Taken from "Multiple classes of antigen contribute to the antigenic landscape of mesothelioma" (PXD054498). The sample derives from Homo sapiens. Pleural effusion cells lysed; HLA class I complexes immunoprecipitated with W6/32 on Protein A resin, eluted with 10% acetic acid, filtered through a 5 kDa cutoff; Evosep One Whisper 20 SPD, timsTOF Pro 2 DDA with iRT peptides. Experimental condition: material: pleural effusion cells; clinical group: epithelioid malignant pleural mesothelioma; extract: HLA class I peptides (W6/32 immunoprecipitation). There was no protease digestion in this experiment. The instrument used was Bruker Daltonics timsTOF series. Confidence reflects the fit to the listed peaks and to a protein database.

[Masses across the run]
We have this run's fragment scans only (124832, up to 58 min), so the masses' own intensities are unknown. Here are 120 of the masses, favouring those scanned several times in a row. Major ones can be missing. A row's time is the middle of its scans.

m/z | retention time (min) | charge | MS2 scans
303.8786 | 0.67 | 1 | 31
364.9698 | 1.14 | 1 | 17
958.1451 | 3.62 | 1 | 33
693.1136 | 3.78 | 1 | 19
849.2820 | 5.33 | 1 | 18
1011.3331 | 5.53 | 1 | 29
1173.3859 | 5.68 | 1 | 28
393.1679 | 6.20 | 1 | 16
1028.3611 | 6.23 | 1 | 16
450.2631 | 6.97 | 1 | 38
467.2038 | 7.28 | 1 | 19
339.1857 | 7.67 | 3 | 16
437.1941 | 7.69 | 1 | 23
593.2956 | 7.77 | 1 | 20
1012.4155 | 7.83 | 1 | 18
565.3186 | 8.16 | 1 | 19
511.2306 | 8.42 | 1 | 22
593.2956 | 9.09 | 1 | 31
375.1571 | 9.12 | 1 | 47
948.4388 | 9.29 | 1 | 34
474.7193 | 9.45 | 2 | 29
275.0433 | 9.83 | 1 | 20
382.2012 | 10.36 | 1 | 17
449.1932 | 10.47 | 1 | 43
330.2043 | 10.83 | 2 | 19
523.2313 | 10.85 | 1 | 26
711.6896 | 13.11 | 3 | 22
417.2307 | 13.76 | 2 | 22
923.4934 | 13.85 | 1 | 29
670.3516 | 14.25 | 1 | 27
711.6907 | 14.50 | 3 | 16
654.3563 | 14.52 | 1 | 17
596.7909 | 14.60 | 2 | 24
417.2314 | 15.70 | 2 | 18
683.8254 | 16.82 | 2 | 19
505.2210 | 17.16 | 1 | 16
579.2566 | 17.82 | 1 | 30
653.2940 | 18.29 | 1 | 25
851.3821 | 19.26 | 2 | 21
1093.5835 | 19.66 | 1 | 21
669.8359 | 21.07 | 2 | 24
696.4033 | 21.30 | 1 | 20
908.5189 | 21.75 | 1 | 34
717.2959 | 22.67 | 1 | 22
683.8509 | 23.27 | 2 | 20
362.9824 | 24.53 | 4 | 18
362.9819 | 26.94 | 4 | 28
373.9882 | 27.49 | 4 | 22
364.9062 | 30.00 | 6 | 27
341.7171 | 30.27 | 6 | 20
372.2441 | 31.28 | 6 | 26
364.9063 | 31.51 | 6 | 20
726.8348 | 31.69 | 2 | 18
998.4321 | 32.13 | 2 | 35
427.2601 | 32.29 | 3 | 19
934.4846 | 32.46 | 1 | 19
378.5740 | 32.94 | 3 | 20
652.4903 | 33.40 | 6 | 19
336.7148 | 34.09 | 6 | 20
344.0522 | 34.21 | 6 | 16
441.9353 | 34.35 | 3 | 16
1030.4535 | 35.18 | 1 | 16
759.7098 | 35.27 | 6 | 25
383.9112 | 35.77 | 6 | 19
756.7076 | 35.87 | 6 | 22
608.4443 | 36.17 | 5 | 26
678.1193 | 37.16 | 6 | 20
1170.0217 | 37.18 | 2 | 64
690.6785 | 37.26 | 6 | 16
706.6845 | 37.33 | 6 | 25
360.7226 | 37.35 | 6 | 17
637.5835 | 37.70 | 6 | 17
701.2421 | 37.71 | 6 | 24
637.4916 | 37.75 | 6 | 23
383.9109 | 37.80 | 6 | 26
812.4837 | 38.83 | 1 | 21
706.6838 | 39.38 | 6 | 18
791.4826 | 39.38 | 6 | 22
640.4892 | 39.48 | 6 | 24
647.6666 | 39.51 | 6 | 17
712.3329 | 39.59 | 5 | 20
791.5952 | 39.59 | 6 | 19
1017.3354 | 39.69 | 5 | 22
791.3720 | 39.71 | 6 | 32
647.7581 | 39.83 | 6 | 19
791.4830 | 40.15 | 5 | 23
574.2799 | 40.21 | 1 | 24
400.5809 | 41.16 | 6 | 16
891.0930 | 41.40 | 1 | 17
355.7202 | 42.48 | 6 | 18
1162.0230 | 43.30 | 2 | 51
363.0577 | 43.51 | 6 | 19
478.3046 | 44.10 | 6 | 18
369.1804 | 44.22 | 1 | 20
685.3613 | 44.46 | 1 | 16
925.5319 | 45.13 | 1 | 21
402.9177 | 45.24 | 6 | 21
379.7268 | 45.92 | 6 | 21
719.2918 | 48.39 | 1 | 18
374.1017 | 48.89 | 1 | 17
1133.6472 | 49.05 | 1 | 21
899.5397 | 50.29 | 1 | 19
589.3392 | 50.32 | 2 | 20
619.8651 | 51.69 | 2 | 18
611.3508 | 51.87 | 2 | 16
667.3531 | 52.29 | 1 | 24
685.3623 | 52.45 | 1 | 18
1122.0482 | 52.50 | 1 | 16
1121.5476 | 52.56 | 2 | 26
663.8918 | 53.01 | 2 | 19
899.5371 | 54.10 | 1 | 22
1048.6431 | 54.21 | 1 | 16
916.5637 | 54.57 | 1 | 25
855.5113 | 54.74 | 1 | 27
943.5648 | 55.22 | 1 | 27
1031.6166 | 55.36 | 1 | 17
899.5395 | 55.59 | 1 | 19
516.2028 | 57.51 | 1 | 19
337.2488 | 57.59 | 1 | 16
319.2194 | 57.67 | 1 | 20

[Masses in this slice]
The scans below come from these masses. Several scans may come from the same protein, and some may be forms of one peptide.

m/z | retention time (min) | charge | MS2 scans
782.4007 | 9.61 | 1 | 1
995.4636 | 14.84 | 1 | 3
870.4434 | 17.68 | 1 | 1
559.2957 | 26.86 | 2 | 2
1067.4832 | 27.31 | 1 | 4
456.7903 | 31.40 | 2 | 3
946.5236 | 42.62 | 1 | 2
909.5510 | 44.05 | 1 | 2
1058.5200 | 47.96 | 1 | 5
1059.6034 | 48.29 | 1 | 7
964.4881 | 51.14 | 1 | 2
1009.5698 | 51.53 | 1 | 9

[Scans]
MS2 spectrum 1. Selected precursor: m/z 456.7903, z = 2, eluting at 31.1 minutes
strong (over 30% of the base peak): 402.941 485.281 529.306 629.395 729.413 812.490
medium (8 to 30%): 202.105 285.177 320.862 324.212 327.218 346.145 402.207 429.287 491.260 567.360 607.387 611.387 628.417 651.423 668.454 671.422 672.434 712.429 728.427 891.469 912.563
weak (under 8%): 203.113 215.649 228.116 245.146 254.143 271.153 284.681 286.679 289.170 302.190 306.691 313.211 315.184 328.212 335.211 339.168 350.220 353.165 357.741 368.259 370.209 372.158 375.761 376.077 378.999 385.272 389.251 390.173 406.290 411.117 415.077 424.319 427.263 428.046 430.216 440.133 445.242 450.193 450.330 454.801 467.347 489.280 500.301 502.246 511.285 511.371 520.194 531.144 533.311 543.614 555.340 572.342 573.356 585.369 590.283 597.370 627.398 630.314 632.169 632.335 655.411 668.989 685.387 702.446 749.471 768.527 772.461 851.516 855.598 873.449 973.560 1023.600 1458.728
Top hit: no reliable match

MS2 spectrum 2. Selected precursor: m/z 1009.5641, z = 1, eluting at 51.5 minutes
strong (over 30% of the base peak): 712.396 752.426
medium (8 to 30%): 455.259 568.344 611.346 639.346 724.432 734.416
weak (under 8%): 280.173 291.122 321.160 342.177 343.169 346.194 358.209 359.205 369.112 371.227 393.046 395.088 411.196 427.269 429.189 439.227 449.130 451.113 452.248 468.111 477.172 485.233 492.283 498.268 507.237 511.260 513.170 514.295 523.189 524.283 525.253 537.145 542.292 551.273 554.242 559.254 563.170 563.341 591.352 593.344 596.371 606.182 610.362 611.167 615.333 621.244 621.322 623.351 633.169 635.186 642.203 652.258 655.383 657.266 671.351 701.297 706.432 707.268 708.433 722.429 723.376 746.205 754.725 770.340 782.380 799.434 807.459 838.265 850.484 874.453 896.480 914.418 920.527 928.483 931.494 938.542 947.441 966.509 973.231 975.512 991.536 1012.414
Top hit: LPSPPFLPAA
Certainty: 0.99
Runners-up: none
Peak annotations:
ion	m/z
b7	752.426
y7	712.396
b6	639.346
a7	724.432
internal PPFL	455.259
a6	611.346
b7-H2O	734.416
y9	896.480
precursor-H2O	991.536
b9	920.527
y8	799.434
y6	615.333
internal PPFLPA	623.351
internal PPF	342.177
y4	371.227
internal PFL	358.209
b6-H2O	621.322
b5	492.283

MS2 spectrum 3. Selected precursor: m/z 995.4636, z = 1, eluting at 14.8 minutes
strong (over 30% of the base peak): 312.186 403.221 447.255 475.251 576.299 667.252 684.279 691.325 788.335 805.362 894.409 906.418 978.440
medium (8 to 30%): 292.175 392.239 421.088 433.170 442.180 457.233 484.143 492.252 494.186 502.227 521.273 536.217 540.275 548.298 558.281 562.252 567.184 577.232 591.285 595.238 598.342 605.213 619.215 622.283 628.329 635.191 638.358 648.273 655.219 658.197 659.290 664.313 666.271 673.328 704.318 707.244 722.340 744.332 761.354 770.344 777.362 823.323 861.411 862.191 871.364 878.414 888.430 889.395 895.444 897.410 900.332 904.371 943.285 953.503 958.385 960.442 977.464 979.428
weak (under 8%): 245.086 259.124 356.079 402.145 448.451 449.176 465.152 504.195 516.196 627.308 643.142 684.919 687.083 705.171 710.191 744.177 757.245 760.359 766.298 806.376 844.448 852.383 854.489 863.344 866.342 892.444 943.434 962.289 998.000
Top hit: TPLYTDNTA
Certainty: 0.99
Runners-up: none
Peak annotations:
ion	m/z
b4	475.251
precursor-NH3	978.440
b6	691.325
b7	805.362
y6	684.279
b5	576.299
b7-NH3	788.335
b8	906.418
a4	447.255
y6-NH3	667.252
y8	894.409
b3	312.186
b8-NH3	889.395
internal PLYTDN	704.318
precursor-NH3 isotope	979.428
y6-H2O	666.271
b5-H2O	558.281
b4-H2O	457.233
a7	777.362
a5	548.298
precursor-H2O	977.464
a8	878.414
internal YTDN	494.186
y5-NH3	504.195
b7 isotope	806.376

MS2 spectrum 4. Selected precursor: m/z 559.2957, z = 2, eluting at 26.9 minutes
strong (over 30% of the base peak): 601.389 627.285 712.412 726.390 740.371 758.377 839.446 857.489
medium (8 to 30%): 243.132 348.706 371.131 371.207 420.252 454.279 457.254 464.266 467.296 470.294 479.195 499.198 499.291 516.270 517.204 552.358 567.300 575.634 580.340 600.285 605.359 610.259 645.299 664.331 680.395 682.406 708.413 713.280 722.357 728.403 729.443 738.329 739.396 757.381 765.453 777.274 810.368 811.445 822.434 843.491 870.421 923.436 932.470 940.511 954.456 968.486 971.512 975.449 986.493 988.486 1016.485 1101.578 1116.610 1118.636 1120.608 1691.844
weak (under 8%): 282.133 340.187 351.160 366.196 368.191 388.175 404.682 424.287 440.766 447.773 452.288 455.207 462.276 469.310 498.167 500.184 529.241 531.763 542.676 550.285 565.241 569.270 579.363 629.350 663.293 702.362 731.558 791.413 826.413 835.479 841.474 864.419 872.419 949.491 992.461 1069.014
Top hit: EMQQKLVEL
Certainty: 0.99
Runners-up: none
Peak annotations:
ion	m/z
b6-H2O	740.371
b7-H2O	839.446
b6	758.377
y5	601.389
b5-H2O	627.285
y6	729.443
b4	517.204
b4-H2O	499.198
b8-H2O	968.486
b5	645.299
b8	986.493
y2-H2O	243.132
y8-NH3	971.512
y7-H2O²⁺	420.252
internal KLVE	470.294
b4-NH3	500.184
internal QKLV	469.310

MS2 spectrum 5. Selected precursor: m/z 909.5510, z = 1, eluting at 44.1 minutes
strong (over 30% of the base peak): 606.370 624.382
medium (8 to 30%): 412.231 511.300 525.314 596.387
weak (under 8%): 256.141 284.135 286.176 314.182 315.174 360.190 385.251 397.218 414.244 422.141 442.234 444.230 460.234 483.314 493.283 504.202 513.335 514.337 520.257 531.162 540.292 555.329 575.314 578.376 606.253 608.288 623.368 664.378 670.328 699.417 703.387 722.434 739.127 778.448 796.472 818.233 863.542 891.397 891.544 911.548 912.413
Top hit: IPWKVPGL
Certainty: 0.99
Runners-up: none
Peak annotations:
ion	m/z
b5	624.382
b5-H2O	606.370
b4	525.314
a5	596.387
internal PWK	412.231
internal PWKV	511.300
b3	397.218
internal WKV	414.244
y3	286.176
b7	778.448
internal WK	315.174
y4	385.251
precursor-H2O	891.544
internal PW	284.135
y7	796.472
internal PW-CO	256.141
y6	699.417
y5	513.335

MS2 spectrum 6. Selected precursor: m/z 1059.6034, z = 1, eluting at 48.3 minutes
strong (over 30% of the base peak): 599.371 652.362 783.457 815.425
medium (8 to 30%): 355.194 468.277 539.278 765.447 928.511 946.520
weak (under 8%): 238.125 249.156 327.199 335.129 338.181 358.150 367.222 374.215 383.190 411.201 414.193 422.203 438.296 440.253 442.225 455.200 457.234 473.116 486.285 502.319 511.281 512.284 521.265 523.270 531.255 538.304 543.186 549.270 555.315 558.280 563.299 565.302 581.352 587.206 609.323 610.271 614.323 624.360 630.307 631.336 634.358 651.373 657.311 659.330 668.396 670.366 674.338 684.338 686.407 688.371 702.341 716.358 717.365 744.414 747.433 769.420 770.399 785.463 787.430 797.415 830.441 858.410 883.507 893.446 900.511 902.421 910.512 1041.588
Top hit: IYPSPTGVLI
Certainty: 0.99
Runners-up: none
Peak annotations:
ion	m/z
y8	783.457
y6	599.371
b8	815.425
internal PSPTGV	539.278
b9	928.511
y9	946.520
internal PTGVL	468.277
y8-H2O	765.447
internal PTGV	355.194
a8	787.430
y6-H2O	581.352
a6	631.336
y7	686.407
internal PSPT	383.190
y7-H2O	668.396
b8-H2O	797.415
a7	688.371
precursor-H2O	1041.588
a9	900.511
b5	558.280
b7	716.358
b6	659.330
a2	249.156
b9-H2O	910.512
y5	502.319

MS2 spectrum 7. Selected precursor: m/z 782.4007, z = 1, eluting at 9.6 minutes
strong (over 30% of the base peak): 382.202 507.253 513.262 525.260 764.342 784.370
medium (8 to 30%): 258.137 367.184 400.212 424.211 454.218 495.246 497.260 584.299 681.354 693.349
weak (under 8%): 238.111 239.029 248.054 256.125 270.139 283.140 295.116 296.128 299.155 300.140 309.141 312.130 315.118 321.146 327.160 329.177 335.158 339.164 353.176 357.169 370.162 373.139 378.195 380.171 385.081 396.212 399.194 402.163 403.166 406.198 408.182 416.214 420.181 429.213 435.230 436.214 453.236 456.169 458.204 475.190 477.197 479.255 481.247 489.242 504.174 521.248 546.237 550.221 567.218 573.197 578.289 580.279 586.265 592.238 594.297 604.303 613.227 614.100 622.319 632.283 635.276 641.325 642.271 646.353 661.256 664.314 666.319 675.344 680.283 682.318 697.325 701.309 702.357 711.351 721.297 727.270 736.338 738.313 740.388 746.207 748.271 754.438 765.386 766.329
Top hit: TPAPSAPAA
Certainty: 0.99
Runners-up: none
Peak annotations:
ion	m/z
y6	513.262
b6	525.260
b6-H2O	507.253
b8	693.349
a6	497.260
y8	681.354
y7	584.299
b5	454.218
y3	258.137
internal PAPSA	424.211
y6-H2O	495.246
b4	367.184
b5-H2O	436.214
b3	270.139
internal APSA	327.160
y4	329.177
internal APS	256.125
b8-H2O	675.344
y5	416.214
internal APS-H2O	238.111
internal PAPS	353.176
b7	622.319
precursor-NH3	765.386
b7-H2O	604.303

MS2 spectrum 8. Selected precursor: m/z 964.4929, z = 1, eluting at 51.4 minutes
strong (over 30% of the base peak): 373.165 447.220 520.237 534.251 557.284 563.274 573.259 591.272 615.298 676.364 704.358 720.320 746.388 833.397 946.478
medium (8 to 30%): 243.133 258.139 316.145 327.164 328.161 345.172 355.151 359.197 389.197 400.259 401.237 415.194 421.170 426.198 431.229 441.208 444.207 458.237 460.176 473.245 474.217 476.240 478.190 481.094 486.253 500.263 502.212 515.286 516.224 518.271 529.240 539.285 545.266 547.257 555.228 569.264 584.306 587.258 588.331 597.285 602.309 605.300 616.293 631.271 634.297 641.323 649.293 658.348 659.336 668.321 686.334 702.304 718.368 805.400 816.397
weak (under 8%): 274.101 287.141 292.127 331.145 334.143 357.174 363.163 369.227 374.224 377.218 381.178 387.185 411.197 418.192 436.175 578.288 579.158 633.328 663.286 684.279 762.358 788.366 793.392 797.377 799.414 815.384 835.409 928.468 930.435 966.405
Top hit: FALDSGLEI
Certainty: 0.99
Runners-up: none
Peak annotations:
ion	m/z
b7	704.358
b6	591.272
a7	676.364
b8	833.397
b6-H2O	573.259
b4	447.220
y6-H2O	615.298
y7	746.388
b5	534.251
precursor-H2O	946.478
a6	563.274
internal LDSG	373.165
internal SGL	258.139
y5-H2O	500.263
y5	518.271
a8	805.400
internal LDS	316.145
y2-H2O	243.133
y6-H2O isotope	616.293
b8-H2O	815.384
internal ALDS	387.185
y8-H2O	799.414
y3	374.224

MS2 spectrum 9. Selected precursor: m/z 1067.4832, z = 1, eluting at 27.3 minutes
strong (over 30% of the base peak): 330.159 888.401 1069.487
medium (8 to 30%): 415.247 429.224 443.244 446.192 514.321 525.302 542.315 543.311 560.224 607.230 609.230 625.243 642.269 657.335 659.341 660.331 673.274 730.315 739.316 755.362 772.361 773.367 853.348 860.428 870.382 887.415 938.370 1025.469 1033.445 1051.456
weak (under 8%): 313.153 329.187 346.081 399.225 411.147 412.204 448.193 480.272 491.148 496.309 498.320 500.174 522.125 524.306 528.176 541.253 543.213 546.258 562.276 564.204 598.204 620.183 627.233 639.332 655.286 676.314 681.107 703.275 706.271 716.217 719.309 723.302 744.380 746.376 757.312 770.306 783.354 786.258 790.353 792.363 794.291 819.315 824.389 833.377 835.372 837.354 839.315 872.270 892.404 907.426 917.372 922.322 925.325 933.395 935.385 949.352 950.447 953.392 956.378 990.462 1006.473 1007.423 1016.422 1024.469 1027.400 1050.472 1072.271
Top hit: LTDLVDDNY
Certainty: 0.99
Runners-up: none
Peak annotations:
ion	m/z
b3	330.159
b4	443.244
a4	415.247
a5	514.321
b5	542.315
b6	657.335
y5-H2O	607.230
b7	772.361
y7	853.348
y5	625.243
y3	411.147
b5-H2O	524.306
b6-H2O	639.332

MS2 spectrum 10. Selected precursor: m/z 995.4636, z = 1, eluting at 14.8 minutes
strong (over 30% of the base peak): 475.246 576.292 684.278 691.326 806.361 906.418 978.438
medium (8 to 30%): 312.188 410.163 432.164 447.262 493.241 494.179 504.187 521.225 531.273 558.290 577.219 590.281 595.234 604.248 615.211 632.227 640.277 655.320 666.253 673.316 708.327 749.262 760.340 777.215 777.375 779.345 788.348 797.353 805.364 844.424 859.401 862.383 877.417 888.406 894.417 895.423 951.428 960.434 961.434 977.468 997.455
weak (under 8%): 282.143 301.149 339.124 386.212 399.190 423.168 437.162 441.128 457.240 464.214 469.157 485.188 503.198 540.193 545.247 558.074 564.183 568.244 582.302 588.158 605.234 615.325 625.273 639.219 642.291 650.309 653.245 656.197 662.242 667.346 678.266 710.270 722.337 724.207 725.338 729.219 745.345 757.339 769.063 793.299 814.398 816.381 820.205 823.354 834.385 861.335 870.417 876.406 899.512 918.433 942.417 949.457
Same precursor as scan 3 and at about the same time. The peaks in common include scan 3's b3, b4, b5, b6, b7, b8, y6 and y8.
Top hit: TPLYTDNTA
Certainty: 0.99
Runners-up: none
Peak annotations:
ion	m/z
b8	906.418
precursor-NH3	978.438
b5	576.292
b4	475.246
b6	691.326
y6	684.278
internal YTDN	494.179
internal PLYTD	590.281
precursor-H2O	977.468
b7	805.364
a7	777.375
b7-NH3	788.348
y7-H2O	779.345
b8-H2O	888.406
y6-H2O	666.253
y8-NH3	877.417
b3	312.188
y5-NH3	504.187
y5	521.225
b5-H2O	558.290
y7	797.353
a4	447.262
internal TDNT	432.164
b6-H2O	673.316
y8	894.417
y8-H2O	876.406
b4-H2O	457.240
y5-H2O	503.198

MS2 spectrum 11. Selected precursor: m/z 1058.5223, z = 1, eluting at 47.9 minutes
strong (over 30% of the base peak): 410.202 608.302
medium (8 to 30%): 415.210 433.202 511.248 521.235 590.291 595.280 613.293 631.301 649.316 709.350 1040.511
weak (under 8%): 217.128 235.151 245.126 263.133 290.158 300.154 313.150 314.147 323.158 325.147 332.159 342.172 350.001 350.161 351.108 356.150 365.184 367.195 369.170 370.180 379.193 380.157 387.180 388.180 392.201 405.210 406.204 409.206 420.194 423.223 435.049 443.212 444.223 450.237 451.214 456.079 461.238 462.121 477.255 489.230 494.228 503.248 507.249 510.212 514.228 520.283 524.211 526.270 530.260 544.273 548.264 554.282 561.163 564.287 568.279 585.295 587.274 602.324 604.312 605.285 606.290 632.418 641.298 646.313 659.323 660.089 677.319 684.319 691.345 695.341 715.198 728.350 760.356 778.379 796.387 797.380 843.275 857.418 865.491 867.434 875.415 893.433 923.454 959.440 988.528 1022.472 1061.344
Top hit: VYSTPTPFF
Certainty: 0.99
Runners-up: none
Peak annotations:
ion	m/z
y5	608.302
y3	410.202
b6	649.316
b4-H2O	433.202
y6	709.350
y5-H2O	590.291
y4	511.248
b6-H2O	631.301
precursor-H2O	1040.511
b5	548.264
y2	313.150
b7-H2O	728.350
b4	451.214
y6-H2O	691.345
b5-H2O	530.260
b8	893.433
y7-H2O	778.379
a4	423.223
b8-H2O	875.415
b3	350.161
internal TPT	300.154
b2	263.133
y8	959.440
y7	796.387
internal STPT	387.180
internal PF	245.126
internal PF-CO	217.128

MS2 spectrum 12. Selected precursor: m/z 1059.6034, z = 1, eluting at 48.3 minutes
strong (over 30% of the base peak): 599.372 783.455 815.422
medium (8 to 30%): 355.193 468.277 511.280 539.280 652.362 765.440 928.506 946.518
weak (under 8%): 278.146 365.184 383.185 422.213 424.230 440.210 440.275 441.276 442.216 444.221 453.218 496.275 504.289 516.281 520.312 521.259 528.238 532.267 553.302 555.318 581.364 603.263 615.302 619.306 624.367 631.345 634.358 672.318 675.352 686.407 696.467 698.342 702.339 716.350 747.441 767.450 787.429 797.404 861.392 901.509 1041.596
Same precursor as scan 6 and at about the same time. The peaks in common include that scan's b7, b8, b9, y6, y7, y8 and y9.
Top hit: IYPSPTGVLI
Certainty: 0.99
Runners-up: none
Peak annotations:
ion	m/z
y8	783.455
y6	599.372
b8	815.422
y9	946.518
b9	928.506
internal PSPTGV	539.280
y8-H2O	765.440
internal PTGVL	468.277
internal PTGV	355.193
b7	716.350
precursor-H2O	1041.596
a8	787.429
internal PSPT	383.185
internal PSPTG	440.210
y6-H2O	581.364
y7	686.407
b7-H2O	698.342

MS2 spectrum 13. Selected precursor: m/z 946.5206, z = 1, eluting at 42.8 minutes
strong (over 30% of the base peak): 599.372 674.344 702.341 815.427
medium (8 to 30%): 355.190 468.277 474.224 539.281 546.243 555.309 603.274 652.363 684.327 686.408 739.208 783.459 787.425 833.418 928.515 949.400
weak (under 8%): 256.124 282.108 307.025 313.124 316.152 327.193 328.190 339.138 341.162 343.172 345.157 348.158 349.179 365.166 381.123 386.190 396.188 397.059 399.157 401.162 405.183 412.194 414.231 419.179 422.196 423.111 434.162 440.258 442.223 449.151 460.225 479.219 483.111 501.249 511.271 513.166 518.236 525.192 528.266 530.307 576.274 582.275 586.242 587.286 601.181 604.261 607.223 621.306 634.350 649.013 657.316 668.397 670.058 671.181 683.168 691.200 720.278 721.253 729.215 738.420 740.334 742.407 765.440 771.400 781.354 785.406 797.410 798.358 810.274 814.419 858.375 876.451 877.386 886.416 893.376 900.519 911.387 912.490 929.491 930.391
Relative to scan 6, the neutral mass is about 113.08 Da lighter. Recurring here: scan 6's y6, y7 and y8. Shifted by that mass: scan 6's b7 to 603.274 (b6 here), b8 to 702.341 (b7 here), b9 to 815.427 (b8 here).
Top hit: YPSPTGVLI
Certainty: 0.99
Runners-up: none
Peak annotations:
ion	m/z
b7	702.341
b8	815.427
a7	674.344
y6	599.372
b6	603.274
internal PSPTGV	539.281
internal PTGV	355.190
a8	787.425
precursor-H2O	928.515
b7-H2O	684.327
y7	686.408
y8	783.459
internal PTGVL	468.277
y7-H2O	668.397
b8-H2O	797.410
b3	348.158
y8-H2O	765.440
internal PTG	256.124
precursor-NH3	929.491

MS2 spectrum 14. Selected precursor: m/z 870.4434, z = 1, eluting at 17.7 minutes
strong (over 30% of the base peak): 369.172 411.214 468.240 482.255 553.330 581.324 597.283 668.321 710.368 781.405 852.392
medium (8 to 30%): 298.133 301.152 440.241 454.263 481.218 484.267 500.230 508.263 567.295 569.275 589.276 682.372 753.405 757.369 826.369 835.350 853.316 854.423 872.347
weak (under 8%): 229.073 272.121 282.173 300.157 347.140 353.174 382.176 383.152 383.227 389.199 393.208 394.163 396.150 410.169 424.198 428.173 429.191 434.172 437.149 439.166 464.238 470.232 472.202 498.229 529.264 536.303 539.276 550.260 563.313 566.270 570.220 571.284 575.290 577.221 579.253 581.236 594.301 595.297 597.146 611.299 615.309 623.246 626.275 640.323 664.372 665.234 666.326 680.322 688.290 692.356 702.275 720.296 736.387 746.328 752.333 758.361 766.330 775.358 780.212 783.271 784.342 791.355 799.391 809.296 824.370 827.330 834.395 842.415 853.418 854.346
Top hit: LPAEAVEAA
Certainty: 0.99
Runners-up: none
Peak annotations:
ion	m/z
b7	710.368
b6	581.324
b8	781.405
b5	482.255
internal PAEAV	468.240
a6	553.330
internal PAEAVE	597.283
internal PAEA	369.172
b4	411.214
a5	454.263
internal PAE	298.133
a7	682.372
y8	757.369
a8	753.405
y6	589.276
b6-H2O	563.313
a4	383.227
b7-H2O	692.356
internal EAVE	429.191
y8 isotope	758.361
b5-H2O	464.238
y6-H2O	571.284
precursor-NH3	853.418
y4	389.199
b4-H2O	393.208
y3-H2O	272.121
internal EAV	300.157
b3	282.173

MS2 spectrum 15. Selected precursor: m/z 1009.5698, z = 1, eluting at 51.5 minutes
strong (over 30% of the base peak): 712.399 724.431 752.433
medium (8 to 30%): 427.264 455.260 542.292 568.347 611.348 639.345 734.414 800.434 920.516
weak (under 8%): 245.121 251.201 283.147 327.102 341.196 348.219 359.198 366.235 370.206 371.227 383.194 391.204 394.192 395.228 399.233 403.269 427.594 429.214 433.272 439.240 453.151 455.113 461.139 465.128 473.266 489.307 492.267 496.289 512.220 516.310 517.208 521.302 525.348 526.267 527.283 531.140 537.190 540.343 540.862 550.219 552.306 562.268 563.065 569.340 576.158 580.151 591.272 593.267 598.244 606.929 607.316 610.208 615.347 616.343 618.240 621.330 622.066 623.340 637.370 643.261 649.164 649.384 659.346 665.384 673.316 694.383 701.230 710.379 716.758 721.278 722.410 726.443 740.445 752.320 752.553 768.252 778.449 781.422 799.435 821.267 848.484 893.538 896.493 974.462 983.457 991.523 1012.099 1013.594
Same precursor as scan 2 and at about the same time. Recurring here: scan 2's b6, b7, b9, y4, y6, y7, y8 and y9.
Top hit: LPSPPFLPAA
Certainty: 0.99
Runners-up: none
Peak annotations:
ion	m/z
b7	752.433
y7	712.399
a7	724.431
b6	639.345
internal PPFL	455.260
b7-H2O	734.414
b9	920.516
a6	611.348
y4	371.227
y8	799.435
b4	395.228
y9	896.493
y8-H2O	781.422
internal SPPF	429.214
y6	615.347
b6-H2O	621.330
internal PSPPF	526.267

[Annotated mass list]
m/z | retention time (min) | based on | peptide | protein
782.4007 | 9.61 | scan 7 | TPAPSAPAA | ADRM1
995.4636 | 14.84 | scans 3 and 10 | TPLYTDNTA | PRPF8
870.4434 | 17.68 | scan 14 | LPAEAVEAA | ADRM1
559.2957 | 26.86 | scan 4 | EMQQKLVEL | CEBPD
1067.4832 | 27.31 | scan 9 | LTDLVDDNY | PRPF8
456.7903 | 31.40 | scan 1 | unlabelled | -
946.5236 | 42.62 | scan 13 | YPSPTGVLI | PRPF8
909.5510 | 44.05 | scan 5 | IPWKVPGL | PRPF8
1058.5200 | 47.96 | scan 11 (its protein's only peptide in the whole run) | VYSTPTPFF | WAS (rests on one peptide)
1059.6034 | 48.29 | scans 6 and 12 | IYPSPTGVLI | PRPF8
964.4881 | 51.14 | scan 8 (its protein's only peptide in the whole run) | FALDSGLEI | CTNNAL1 (rests on one peptide)
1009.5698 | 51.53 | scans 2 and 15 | LPSPPFLPAA | CEBPD

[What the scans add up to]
- Scans 2, 4 and 15: 2 peptides of CCAAT/enhancer-binding protein delta (CEBPD, P49716). These scans cover residues 218-226 and 254-263 of its 269 residues.
- Scans 3, 5, 6, 9, 10, 12 and 13: 5 peptides of Pre-mRNA-processing-splicing factor 8 (PRPF8, Q6P2Q9). These scans cover residues 246-254, 391-399, 724-731 and 1694-1703 of its 2335 residues.
- Scans 7 and 14: 2 peptides of Proteasomal ubiquitin receptor ADRM1 (ADRM1, Q16186). These scans cover residues 228-236 and 361-369 of its 407 residues.